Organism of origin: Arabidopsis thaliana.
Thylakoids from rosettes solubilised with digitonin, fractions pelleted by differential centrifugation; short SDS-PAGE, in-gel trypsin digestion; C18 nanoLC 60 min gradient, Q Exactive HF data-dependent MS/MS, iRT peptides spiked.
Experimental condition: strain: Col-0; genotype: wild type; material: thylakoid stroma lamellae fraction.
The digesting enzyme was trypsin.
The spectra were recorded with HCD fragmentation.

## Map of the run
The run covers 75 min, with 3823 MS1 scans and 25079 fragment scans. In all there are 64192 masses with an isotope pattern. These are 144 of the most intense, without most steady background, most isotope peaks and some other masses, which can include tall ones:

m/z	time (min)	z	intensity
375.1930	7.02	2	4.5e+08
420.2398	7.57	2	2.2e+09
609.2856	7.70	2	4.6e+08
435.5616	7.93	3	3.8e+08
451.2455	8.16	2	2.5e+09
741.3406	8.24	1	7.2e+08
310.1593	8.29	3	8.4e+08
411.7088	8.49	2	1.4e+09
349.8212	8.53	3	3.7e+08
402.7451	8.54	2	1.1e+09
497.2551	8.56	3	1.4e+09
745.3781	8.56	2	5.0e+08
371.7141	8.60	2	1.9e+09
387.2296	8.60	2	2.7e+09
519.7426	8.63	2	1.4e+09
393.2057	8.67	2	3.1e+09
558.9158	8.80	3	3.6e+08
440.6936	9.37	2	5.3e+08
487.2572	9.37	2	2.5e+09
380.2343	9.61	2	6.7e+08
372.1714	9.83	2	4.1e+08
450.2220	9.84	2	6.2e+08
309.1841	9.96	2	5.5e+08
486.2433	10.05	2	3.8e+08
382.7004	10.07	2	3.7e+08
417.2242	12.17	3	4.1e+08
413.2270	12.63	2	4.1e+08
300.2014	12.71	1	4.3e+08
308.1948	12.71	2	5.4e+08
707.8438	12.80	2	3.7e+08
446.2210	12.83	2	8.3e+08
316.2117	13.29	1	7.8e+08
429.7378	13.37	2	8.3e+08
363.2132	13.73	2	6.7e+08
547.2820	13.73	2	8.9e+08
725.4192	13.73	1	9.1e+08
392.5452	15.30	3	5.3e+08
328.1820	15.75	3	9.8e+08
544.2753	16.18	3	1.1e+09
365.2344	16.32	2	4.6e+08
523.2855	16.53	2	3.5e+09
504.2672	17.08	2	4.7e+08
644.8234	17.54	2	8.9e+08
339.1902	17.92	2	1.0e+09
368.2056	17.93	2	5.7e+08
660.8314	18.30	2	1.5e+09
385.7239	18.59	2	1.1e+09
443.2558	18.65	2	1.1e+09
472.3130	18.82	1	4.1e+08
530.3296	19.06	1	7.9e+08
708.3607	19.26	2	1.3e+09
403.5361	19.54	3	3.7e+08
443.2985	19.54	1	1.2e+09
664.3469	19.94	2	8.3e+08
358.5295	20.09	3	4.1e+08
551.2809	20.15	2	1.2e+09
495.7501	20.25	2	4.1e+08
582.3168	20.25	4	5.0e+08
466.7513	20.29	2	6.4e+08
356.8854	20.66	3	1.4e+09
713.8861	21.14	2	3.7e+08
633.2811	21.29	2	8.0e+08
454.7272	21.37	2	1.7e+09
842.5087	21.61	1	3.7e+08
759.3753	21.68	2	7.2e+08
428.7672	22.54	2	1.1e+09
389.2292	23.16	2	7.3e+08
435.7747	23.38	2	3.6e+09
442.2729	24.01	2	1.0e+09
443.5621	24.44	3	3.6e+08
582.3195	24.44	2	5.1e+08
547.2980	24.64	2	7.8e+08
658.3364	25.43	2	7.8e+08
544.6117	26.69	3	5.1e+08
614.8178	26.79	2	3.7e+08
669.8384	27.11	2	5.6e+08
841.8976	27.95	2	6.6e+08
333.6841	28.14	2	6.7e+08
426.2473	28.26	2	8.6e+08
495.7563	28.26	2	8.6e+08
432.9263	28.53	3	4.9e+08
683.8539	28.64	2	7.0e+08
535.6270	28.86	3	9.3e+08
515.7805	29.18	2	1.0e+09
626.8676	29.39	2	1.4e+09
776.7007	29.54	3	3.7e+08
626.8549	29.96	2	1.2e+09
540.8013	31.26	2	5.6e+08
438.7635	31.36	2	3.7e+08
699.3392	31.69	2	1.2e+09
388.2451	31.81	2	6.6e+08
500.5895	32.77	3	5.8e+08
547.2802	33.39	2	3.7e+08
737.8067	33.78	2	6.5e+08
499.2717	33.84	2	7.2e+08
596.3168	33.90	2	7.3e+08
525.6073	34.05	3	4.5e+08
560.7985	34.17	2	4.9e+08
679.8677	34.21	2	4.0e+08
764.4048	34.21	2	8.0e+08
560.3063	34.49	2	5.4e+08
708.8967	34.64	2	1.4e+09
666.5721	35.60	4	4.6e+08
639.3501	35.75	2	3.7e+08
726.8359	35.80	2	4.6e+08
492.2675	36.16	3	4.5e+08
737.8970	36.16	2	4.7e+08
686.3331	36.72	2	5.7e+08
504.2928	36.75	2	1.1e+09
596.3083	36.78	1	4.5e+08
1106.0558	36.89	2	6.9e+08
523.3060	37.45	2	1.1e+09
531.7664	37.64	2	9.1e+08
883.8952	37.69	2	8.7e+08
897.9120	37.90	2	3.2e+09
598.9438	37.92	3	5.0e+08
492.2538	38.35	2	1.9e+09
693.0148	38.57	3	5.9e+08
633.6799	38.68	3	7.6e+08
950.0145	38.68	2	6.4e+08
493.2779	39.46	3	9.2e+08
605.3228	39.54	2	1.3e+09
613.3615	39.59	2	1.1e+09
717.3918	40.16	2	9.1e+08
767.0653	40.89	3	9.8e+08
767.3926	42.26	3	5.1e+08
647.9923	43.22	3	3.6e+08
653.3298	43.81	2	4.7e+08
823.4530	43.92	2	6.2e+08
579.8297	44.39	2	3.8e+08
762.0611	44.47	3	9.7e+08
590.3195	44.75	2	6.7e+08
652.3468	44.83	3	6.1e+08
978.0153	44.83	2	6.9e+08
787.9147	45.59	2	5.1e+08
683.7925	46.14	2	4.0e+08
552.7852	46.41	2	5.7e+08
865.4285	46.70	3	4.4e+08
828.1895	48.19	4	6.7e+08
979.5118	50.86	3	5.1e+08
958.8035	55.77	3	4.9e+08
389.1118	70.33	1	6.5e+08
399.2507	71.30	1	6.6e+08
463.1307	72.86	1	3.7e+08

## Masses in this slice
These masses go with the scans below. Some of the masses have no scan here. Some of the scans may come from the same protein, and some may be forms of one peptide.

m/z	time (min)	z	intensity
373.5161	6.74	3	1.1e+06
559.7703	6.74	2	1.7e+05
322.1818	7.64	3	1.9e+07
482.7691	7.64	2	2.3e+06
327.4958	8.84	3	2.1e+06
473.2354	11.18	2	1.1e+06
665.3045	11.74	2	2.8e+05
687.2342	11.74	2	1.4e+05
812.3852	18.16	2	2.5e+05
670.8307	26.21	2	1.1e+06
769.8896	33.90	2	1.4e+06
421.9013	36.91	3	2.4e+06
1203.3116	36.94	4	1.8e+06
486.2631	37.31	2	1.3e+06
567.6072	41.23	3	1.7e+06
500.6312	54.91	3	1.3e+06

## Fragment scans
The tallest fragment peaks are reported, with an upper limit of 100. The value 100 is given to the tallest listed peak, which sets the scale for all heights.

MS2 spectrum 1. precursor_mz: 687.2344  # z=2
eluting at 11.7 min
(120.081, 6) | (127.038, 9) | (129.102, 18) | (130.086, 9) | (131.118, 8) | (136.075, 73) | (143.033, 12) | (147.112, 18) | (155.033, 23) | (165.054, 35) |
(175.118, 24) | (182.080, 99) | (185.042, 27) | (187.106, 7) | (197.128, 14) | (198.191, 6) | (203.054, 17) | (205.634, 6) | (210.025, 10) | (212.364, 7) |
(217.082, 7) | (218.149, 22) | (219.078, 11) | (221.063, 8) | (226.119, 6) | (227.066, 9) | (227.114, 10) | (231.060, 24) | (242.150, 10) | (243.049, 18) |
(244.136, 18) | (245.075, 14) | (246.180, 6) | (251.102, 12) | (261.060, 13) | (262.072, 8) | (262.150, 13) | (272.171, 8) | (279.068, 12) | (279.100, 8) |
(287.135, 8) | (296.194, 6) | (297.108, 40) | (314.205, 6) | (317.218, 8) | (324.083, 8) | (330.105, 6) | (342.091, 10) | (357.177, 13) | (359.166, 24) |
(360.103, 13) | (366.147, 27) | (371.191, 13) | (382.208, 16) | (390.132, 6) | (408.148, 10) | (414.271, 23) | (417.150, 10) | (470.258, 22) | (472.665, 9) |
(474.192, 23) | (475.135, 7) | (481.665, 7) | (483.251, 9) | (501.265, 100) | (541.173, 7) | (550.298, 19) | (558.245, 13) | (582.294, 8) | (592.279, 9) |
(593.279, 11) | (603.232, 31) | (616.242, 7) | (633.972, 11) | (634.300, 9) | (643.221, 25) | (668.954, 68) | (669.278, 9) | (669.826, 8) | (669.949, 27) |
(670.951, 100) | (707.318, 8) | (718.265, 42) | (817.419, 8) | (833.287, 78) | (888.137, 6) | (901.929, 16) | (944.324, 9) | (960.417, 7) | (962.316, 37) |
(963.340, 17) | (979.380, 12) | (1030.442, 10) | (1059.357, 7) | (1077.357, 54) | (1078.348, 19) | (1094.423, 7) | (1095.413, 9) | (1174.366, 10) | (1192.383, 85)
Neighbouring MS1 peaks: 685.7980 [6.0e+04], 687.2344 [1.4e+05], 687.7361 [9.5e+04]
Rank 1: SRN[+0.9840]DEDDEDDY (confidence 0.98)
From: Transmembrane protein (AXX17_At5g56610, A0A178URW0)
Assigned peaks: imm Y at 136.075, y1 at 182.080, b2-17 at 227.114, b2 at 244.136, y2-18 at 279.100, y2 at 297.108, internal-N[+0.9840]DE-18 at 342.091, b3 at 359.166, internal-N[+0.9840]DE at 360.103, b7-18^2 at 408.148, b7^2 at 417.150, b8-18^2 at 472.665, b4 at 474.192, b8^2 at 481.665, y4 at 541.173, b5 at 603.232, b6 at 718.265, b7 at 833.287, b8-18 at 944.324, b8 at 962.316, b9-18 at 1059.357, b9 at 1077.357, b10-18 at 1174.366, b10 at 1192.383

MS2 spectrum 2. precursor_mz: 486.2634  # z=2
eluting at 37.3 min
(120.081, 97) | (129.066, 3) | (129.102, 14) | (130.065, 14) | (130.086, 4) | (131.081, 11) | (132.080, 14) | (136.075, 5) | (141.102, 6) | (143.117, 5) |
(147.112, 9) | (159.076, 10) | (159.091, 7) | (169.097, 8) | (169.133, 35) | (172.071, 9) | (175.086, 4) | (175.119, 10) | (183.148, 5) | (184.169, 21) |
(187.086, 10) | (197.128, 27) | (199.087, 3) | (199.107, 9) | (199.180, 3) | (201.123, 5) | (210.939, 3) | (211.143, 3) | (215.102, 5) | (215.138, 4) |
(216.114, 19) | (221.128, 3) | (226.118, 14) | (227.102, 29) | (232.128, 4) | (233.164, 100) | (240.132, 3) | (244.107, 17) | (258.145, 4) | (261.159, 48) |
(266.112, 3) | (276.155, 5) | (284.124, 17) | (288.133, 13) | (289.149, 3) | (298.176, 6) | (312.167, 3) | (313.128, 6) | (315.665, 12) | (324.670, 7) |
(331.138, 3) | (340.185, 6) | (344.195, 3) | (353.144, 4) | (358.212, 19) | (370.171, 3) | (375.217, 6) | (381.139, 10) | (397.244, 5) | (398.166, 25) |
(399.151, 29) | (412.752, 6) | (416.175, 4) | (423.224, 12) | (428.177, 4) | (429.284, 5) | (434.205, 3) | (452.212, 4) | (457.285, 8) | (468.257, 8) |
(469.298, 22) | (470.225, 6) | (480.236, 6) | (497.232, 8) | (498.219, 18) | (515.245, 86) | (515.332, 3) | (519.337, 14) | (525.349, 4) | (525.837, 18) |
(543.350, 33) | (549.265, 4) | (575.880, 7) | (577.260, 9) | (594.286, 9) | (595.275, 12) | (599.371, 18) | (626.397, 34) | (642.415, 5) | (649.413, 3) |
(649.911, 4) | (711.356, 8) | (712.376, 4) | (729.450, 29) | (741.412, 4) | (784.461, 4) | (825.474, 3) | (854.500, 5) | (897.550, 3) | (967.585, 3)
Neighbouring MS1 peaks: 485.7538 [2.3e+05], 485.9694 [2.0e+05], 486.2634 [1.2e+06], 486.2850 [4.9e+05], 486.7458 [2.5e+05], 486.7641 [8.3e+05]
Rank 1: LFPVPEGNV (confidence 0.95)
From: Sulfoquinovosyl transferase SQD2 (SQD2, Q8S4F6)
Assigned peaks: imm F at 120.081, y2-17 at 215.102, y2 at 232.128, a2 at 233.164, b2 at 261.159, internal-PEG-18 at 266.112, internal-PEG at 284.124, y3 at 289.149, internal-FPV at 344.195, b3 at 358.212, internal-PEGN at 398.166, internal-PVPE at 423.224, a4 at 429.284, b4 at 457.285, y5-18 at 497.232, y5-17 at 498.219, y5 at 515.245, internal-PVPEGN at 594.286, y7 at 711.356

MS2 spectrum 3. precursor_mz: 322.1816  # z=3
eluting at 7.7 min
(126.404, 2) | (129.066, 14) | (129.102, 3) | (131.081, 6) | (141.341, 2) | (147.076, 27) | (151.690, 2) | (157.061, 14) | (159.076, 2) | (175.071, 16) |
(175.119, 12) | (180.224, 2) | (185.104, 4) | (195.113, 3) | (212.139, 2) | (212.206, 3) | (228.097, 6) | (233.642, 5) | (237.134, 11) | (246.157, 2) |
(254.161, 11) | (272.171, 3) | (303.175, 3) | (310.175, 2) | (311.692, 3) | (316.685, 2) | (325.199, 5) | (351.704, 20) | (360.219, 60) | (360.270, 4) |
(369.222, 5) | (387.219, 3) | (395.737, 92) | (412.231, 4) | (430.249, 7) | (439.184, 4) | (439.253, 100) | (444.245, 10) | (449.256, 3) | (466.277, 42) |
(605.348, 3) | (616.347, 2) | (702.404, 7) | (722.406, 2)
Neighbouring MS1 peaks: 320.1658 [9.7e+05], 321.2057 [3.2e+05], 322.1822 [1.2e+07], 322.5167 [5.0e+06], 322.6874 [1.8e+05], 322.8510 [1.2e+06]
Rank 1: SSAPRPPPR (confidence 0.99)
From: Transmembrane protein (AXX17_At5g56610, A0A178URW0)
Assigned peaks: internal-SA-28 at 131.081, a2 at 147.076, b2-18 at 157.061, internal-SA at 159.076, b2 at 175.071, y1 at 175.119, internal-PP at 195.113, b3-18 at 228.097, y4^2 at 233.642, y2-18 at 254.161, y2 at 272.171, y5^2 at 311.692, internal-APR at 325.199, y6-17^2 at 351.704, y6^2 at 360.219, y3 at 369.222, y7^2 at 395.737, internal-SAPR at 412.231, y8-18^2 at 430.249, y8^2 at 439.253, y4 at 466.277, y5-17 at 605.348, y6-17 at 702.404

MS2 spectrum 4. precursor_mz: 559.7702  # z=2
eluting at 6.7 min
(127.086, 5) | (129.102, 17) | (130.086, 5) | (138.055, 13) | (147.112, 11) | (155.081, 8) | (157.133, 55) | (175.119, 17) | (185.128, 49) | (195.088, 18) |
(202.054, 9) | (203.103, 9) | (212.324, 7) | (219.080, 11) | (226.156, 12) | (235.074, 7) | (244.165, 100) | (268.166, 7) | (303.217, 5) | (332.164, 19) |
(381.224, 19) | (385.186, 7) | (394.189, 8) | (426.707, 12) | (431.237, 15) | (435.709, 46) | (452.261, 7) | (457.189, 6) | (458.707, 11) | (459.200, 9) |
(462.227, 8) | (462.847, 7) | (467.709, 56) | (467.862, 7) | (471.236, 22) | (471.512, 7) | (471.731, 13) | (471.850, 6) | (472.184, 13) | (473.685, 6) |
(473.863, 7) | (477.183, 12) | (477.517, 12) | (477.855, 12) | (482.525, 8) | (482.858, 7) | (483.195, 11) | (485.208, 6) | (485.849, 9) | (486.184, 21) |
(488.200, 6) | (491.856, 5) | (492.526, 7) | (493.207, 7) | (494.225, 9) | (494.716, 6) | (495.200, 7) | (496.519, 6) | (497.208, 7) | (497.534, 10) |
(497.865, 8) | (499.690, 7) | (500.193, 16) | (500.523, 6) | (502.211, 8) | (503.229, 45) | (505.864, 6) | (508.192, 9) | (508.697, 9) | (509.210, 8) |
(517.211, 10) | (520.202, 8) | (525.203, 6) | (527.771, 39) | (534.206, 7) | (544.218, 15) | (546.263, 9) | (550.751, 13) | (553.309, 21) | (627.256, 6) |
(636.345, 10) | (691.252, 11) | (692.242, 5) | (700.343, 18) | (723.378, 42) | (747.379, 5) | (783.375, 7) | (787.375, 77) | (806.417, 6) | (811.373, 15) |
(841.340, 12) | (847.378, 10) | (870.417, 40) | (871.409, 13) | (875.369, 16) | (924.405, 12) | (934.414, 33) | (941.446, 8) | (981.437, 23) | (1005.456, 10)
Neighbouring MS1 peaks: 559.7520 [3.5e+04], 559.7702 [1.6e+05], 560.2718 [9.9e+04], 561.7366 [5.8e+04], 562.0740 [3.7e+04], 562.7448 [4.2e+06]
Rank 1: LAM[+15.9949]SM[+15.9949]TAHPK (confidence 0.99)
From: Probable carotenoid cleavage dioxygenase 4, chloroplastic (CCD4, O49675)
Assigned peaks: y1-18 at 129.102, y1-17 at 130.086, y1 at 147.112, a2 at 157.133, b2 at 185.128, internal-AM[+15.9949] at 219.080, y2-18 at 226.156, internal-M[+15.9949]S at 235.074, y2 at 244.165, b3-64 at 268.166, b3 at 332.164, y3 at 381.224, y7-18^2 at 385.186, y7^2 at 394.189, y8-64^2 at 435.709, y4 at 452.261, internal-M[+15.9949]TAH at 457.189, y8-18^2 at 458.707, y8-17^2 at 459.200, y8^2 at 467.709, y9-18^2 at 494.225, y9-17^2 at 494.716, y9^2 at 503.229, p-64^2 at 527.771, y5 at 553.309, y6-64 at 636.345, y6 at 700.343, y7-64 at 723.378, y7 at 787.375, b8-64 at 811.373, a8 at 847.378, y8-64 at 870.417, b8 at 875.369, y8 at 934.414, y9-64 at 941.446, y9 at 1005.456

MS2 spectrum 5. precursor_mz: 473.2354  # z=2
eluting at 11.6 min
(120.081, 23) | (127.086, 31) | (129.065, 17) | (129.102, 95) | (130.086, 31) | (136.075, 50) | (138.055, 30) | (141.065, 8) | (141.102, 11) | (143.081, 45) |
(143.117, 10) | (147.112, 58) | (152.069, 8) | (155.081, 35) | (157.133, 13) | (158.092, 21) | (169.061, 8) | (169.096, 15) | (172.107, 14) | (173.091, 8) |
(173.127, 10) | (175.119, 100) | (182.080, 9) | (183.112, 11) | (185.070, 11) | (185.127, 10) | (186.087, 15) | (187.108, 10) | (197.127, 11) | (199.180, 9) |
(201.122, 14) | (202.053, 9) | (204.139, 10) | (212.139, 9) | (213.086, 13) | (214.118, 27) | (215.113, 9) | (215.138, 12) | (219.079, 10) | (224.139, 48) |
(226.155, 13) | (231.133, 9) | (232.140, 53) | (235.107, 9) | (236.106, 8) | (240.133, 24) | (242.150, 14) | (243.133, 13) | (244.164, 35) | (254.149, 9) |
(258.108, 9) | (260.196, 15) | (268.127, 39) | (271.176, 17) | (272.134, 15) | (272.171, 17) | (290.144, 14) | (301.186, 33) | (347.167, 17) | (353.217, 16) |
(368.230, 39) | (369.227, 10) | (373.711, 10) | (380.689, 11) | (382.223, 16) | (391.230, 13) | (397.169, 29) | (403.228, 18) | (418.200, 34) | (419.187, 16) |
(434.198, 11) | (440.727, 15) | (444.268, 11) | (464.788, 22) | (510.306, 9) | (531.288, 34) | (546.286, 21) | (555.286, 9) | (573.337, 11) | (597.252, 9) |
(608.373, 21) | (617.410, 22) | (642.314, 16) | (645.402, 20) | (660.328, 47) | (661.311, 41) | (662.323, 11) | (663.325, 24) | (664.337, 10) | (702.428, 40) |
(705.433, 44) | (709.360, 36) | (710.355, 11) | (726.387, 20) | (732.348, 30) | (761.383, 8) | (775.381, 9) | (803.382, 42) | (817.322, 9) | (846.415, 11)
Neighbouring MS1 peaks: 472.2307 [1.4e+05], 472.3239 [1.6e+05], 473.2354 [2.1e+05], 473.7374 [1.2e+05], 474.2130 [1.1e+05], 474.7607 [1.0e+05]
Rank 1: AAAADIEER (confidence 0.99)
From: Protein root UVB sensitive 1, chloroplastic (RUS1, Q7X6P3)
Assigned peaks: b2 at 143.081, y1-17 at 158.092, y1 at 175.119, b3 at 214.118, y4 at 546.286, b7 at 642.314, y5 at 661.311, y6 at 732.348, y7 at 803.382

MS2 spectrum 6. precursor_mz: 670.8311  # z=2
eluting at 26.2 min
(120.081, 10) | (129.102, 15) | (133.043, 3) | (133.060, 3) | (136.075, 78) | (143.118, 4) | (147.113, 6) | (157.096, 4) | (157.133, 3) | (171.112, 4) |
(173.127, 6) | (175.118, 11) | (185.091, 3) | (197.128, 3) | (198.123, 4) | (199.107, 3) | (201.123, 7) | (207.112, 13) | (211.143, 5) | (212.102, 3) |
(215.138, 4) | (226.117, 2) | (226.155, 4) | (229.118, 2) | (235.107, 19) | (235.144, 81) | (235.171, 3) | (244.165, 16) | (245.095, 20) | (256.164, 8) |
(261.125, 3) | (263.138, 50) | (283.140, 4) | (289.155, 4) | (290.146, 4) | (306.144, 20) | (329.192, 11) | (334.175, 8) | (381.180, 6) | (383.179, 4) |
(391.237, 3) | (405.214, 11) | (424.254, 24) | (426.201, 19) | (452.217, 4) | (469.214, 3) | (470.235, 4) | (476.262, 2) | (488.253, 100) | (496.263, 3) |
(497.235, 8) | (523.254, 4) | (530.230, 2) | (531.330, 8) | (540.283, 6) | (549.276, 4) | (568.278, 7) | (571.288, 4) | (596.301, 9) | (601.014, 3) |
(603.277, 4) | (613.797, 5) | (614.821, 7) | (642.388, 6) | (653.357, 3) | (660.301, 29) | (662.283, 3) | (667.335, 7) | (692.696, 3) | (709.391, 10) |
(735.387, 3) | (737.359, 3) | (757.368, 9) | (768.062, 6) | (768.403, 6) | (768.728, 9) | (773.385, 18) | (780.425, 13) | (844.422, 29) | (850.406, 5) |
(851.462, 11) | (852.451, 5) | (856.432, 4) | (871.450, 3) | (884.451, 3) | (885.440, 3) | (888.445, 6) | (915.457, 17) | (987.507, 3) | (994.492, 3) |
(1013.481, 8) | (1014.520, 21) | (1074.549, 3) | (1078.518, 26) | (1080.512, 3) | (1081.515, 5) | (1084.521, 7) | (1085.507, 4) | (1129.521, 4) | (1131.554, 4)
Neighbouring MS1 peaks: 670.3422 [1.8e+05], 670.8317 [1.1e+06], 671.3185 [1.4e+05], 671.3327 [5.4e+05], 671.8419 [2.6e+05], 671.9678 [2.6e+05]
Rank 1: YVYAAIGDPM[+15.9949]PK (confidence 0.99)
From: Probable carotenoid cleavage dioxygenase 4, chloroplastic (CCD4, O49675)
Assigned peaks: y1-18 at 129.102, imm Y at 136.075, internal-IG-28 at 143.118, y1 at 147.113, internal-IG at 171.112, internal-YA-28 at 207.112, y2-18 at 226.155, internal-YA at 235.107, a2 at 235.144, y2 at 244.165, internal-PM[+15.9949] at 245.095, internal-AAI at 256.164, b2 at 263.138, internal-YAA at 306.144, internal-VYA at 334.175, internal-VYAA at 405.214, y4-64 at 424.254, b3 at 426.201, y4 at 488.253, b4 at 497.235, a5 at 540.283, b5 at 568.278, y6-64 at 596.301, y5 at 603.277, y6 at 660.301, y7-64 at 709.391, y7 at 773.385, y8-64 at 780.425, y8 at 844.422, y9-64 at 851.462, y9 at 915.457, y10-64 at 1014.520, y10 at 1078.518

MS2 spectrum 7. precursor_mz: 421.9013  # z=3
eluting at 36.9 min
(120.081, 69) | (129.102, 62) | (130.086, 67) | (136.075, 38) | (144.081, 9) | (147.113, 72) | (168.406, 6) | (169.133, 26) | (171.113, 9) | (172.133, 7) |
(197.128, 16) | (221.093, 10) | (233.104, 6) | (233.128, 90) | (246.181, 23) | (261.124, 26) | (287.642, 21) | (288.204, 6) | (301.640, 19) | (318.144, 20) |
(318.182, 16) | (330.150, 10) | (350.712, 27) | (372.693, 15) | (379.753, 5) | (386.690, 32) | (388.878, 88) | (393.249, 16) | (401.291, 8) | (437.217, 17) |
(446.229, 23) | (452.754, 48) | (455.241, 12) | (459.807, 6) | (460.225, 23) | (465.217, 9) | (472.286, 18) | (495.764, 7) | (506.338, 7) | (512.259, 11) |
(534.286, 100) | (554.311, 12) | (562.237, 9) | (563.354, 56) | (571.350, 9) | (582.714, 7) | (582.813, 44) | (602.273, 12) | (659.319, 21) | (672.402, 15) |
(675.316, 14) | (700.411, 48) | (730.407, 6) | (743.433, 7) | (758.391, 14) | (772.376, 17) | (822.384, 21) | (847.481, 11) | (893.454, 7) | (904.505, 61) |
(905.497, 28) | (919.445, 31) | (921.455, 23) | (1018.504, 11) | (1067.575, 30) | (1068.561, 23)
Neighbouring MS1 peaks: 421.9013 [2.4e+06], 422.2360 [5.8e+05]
Rank 1: VPYGFHGLFVK (confidence 0.99)
From: Probable carotenoid cleavage dioxygenase 4, chloroplastic (CCD4, O49675)
Assigned peaks: imm F at 120.081, y1-18 at 129.102, y1-17 at 130.086, imm Y at 136.075, y1 at 147.113, a2 at 169.133, internal-GL at 171.113, b2 at 197.128, internal-YG at 221.093, internal-PY-28 at 233.128, y2 at 246.181, internal-PY at 261.124, internal-PYG at 318.144, internal-GLF at 318.182, y6^2 at 350.712, y10^3 at 388.878, y3 at 393.249, y8^2 at 452.754, internal-FHGL at 455.241, y4 at 506.338, y9^2 at 534.286, y5 at 563.354, y10^2 at 582.813, internal-PYGFH at 602.273, y6 at 700.411, y7 at 847.481, y8 at 904.505, b9 at 1018.504, y9 at 1067.575

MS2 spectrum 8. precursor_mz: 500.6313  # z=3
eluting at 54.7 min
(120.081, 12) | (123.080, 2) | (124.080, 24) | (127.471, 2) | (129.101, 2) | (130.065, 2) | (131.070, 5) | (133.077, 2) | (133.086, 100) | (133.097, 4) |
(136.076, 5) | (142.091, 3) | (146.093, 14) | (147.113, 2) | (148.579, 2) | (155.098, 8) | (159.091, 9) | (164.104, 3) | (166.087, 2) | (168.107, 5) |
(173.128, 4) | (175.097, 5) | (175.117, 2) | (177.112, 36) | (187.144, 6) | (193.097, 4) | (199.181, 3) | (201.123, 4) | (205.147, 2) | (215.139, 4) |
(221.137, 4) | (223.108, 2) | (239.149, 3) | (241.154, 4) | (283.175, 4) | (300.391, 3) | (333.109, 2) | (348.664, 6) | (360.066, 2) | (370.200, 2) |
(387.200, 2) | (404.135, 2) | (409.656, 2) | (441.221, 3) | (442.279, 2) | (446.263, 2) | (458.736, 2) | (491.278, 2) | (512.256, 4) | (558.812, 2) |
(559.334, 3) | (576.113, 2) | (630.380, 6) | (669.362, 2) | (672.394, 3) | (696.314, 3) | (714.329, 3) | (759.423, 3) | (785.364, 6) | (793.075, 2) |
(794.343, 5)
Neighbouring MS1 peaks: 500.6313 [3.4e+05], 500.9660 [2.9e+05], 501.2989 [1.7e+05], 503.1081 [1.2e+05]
Rank 1: not identified

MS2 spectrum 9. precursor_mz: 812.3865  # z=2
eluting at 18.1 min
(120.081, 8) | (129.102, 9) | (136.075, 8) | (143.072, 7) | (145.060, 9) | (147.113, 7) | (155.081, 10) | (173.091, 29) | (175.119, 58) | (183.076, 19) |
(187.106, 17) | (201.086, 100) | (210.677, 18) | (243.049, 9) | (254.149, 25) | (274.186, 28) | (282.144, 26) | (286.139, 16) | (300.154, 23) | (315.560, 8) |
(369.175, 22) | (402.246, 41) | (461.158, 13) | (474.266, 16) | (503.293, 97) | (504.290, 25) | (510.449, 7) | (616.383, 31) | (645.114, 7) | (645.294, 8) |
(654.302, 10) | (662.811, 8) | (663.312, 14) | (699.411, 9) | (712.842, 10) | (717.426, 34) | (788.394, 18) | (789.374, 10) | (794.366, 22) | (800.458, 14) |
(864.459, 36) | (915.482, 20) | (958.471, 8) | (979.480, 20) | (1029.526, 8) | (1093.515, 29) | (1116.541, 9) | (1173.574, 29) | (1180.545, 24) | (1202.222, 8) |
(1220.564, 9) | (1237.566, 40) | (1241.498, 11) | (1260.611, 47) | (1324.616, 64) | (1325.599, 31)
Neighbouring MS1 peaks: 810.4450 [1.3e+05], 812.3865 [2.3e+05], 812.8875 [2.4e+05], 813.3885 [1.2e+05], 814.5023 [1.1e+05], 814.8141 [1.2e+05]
Rank 1: EAVSGSNDM[+15.9949]TITQVR (confidence 0.99)
From: Sulfoquinovosyl transferase SQD2 (SQD2, Q8S4F6)
Assigned peaks: internal-SG at 145.060, a2 at 173.091, y1 at 175.119, b2-18 at 183.076, internal-VS at 187.106, b2 at 201.086, y2 at 274.186, b3-18 at 282.144, b3 at 300.154, b4-18 at 369.175, y3 at 402.246, y4 at 503.293, y5 at 616.383, b7 at 645.294, y12-17^2 at 654.302, y12^2 at 662.811, y6-18 at 699.411, y6 at 717.426, y7-64 at 800.458, y7 at 864.459, y8-64 at 915.482, y8 at 979.480, y9-64 at 1029.526, y9 at 1093.515, y10 at 1180.545, y11-17 at 1220.564, y11 at 1237.566, y12-64 at 1260.611, y12 at 1324.616

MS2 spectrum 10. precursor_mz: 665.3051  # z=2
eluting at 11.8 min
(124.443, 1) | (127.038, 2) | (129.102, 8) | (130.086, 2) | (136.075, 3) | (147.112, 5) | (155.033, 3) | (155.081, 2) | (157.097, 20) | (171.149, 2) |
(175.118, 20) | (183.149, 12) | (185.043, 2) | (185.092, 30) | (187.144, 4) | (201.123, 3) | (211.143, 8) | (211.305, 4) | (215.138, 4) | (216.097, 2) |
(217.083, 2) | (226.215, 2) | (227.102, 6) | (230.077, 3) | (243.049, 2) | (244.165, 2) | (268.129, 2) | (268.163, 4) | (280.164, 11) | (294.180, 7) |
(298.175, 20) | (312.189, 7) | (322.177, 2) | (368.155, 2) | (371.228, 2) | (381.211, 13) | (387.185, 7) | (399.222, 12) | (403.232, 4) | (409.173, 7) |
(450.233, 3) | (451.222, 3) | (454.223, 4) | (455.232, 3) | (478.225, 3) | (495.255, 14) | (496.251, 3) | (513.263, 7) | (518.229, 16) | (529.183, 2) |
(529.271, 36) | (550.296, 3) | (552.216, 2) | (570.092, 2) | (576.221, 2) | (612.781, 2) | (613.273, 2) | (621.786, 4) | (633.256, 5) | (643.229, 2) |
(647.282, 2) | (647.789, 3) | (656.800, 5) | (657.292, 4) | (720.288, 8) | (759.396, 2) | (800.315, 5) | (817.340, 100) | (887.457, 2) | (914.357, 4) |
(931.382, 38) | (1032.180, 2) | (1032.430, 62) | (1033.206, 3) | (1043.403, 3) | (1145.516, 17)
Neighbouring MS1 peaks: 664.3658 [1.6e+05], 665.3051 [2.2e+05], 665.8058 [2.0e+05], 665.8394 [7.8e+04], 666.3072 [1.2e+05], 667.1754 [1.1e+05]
Rank 1: SPITNPSDNNDR (confidence 0.99)
From: Probable carotenoid cleavage dioxygenase 4, chloroplastic (CCD4, O49675)
Assigned peaks: a2 at 157.097, y1 at 175.118, internal-PI-28 at 183.149, b2 at 185.092, internal-IT-28 at 187.144, internal-PI at 211.143, internal-IT at 215.138, internal-TN at 216.097, internal-DN at 230.077, b3-18 at 280.164, internal-PIT-18 at 294.180, b3 at 298.175, internal-PIT at 312.189, a4 at 371.228, b4-18 at 381.211, b4 at 399.222, y7^2 at 409.173, b5-18 at 495.255, b5 at 513.263, y4 at 518.229, y11-18^2 at 612.781, y11-17^2 at 613.273, y11^2 at 621.786, y5 at 633.256, internal-PSDNND at 643.229, y6 at 720.288, y7-17 at 800.315, y7 at 817.340, y8-17 at 914.357, y8 at 931.382, y9 at 1032.430, y10 at 1145.516

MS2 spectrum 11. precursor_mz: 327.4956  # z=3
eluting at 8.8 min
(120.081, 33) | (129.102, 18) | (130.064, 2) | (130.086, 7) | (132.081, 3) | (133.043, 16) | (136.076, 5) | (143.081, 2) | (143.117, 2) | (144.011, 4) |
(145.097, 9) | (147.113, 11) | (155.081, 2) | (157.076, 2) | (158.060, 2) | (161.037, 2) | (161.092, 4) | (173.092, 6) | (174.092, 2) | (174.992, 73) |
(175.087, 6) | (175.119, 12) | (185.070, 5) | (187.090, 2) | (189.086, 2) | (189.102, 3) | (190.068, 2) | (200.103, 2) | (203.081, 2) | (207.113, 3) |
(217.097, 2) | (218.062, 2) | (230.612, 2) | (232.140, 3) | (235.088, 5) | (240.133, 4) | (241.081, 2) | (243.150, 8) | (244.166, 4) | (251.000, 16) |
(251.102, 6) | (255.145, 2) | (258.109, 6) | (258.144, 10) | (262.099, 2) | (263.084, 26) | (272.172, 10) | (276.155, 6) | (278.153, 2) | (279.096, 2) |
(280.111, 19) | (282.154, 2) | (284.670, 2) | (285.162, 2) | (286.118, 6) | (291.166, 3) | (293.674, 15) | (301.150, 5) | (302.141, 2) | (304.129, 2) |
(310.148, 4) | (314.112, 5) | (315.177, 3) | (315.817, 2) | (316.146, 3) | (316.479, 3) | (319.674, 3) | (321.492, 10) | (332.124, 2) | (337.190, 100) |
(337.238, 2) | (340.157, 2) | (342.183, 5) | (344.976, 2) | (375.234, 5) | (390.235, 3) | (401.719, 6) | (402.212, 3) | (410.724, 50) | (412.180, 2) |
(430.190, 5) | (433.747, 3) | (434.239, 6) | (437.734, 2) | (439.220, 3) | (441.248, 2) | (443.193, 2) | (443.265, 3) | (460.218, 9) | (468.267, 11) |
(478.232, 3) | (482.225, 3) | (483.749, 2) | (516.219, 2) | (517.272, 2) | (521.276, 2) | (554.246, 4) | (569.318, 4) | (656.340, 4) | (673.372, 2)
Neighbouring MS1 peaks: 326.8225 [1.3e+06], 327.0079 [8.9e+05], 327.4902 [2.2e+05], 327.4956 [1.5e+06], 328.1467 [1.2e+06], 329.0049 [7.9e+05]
Rank 1: C[+57.0215]FSTGRPR (confidence 0.99)
From: Small ribosomal subunit protein uS14c (rps14, P56804)
Assigned peaks: imm F at 120.081, a1 at 133.043, internal-ST-28 at 161.092, y1 at 175.119, internal-ST at 189.086, y4^2 at 243.150, y2-17 at 255.145, y2 at 272.172, a2 at 280.111, y5-18^2 at 284.670, y5-17^2 at 285.162, y5^2 at 293.674, internal-TGR at 315.177, p-18^3 at 321.492, y6^2 at 337.190, y7-18^2 at 401.719, y7-17^2 at 402.212, y7^2 at 410.724, y4-17 at 468.267, y5-17 at 569.318, y6-17 at 656.340, y6 at 673.372

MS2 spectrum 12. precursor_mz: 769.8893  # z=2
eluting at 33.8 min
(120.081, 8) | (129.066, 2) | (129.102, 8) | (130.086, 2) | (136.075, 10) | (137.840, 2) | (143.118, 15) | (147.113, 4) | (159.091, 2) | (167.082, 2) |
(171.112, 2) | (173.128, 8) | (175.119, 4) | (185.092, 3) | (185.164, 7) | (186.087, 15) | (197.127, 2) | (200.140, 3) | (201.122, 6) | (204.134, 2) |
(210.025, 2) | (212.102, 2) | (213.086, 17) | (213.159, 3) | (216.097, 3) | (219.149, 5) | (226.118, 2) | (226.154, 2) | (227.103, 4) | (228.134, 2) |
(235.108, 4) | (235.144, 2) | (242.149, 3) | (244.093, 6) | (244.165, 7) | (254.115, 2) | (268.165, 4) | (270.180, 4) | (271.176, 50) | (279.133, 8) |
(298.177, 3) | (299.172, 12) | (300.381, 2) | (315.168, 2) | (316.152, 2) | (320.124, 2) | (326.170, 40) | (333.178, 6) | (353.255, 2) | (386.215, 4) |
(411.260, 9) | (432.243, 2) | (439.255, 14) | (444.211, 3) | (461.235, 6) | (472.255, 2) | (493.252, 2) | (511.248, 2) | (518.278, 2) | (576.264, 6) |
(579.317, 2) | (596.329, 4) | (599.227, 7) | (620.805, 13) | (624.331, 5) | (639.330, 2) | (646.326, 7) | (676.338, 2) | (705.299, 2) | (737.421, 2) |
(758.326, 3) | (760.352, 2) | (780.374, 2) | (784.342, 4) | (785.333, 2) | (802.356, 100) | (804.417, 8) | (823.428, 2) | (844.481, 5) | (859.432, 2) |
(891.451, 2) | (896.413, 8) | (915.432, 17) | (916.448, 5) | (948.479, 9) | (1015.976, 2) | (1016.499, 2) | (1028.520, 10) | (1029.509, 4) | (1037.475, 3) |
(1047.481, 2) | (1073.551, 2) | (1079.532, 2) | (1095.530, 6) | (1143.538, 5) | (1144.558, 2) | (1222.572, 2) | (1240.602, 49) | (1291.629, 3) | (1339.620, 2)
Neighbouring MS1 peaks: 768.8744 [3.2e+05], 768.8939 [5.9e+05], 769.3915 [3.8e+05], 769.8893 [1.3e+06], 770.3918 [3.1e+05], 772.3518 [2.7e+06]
Rank 1: AGGIPDIIPEDQEGK (confidence 0.99)
From: Sulfoquinovosyl transferase SQD2 (SQD2, Q8S4F6)
Assigned peaks: b2 at 129.066, y1-18 at 129.102, y1-17 at 130.086, internal-GI-28 at 143.118, y1 at 147.113, internal-GI at 171.112, internal-PD-28 at 185.092, b3 at 186.087, y2 at 204.134, internal-PD at 213.086, internal-DQ-28 at 216.097, internal-PE at 227.103, internal-GGI at 228.134, internal-DQ at 244.093, internal-GIP at 268.165, a4 at 271.176, b4 at 299.172, y3-18 at 315.168, y3-17 at 316.152, internal-IPD at 326.170, y3 at 333.178, internal-IPDI at 439.255, y4-17 at 444.211, y4 at 461.235, b6 at 511.248, y5 at 576.264, internal-PEDQE at 599.227, y11^2 at 620.805, b7 at 624.331, y6 at 705.299, b8 at 737.421, y7-18 at 784.342, y7-17 at 785.333, y7 at 802.356, y8 at 915.432, y9 at 1028.520, y10 at 1143.538, y11-18 at 1222.572, y11 at 1240.602

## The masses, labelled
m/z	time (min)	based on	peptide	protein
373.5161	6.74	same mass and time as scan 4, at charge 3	LAM[+15.9949]SM[+15.9949]TAHPK	CCD4
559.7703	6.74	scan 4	LAM[+15.9949]SM[+15.9949]TAHPK	CCD4
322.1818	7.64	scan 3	SSAPRPPPR	Transmembrane protein (A0A178URW0)
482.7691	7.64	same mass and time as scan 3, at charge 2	SSAPRPPPR	Transmembrane protein (A0A178URW0)
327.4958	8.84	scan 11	C[+57.0215]FSTGRPR	rps14
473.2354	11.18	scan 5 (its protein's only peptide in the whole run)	AAAADIEER	RUS1 (rests on one peptide)
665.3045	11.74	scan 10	SPITNPSDNNDR	CCD4
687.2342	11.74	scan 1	SRN[+0.9840]DEDDEDDY	Transmembrane protein (A0A178URW0)
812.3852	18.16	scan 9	EAVSGSNDM[+15.9949]TITQVR	SQD2
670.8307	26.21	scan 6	YVYAAIGDPM[+15.9949]PK	CCD4
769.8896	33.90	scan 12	AGGIPDIIPEDQEGK	SQD2
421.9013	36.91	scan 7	VPYGFHGLFVK	CCD4
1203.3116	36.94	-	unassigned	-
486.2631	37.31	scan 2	LFPVPEGNV	SQD2
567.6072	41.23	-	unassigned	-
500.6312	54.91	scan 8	unassigned	-

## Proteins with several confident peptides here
- Scans 1 and 3: 2 peptides of Transmembrane protein (AXX17_At5g56610, A0A178URW0). These scans cover residues 96-104 and 178-188 of its 188 residues.
- Scans 2, 9 and 12: 3 peptides of Sulfoquinovosyl transferase SQD2 (SQD2, Q8S4F6). These scans cover residues 69-83, 408-422 and 502-510 of its 510 residues.
- Scans 4, 6, 7 and 10: 4 peptides of Probable carotenoid cleavage dioxygenase 4, chloroplastic (CCD4, O49675). These scans cover residues 42-53, 280-289, 479-490 and 578-588 of its 595 residues.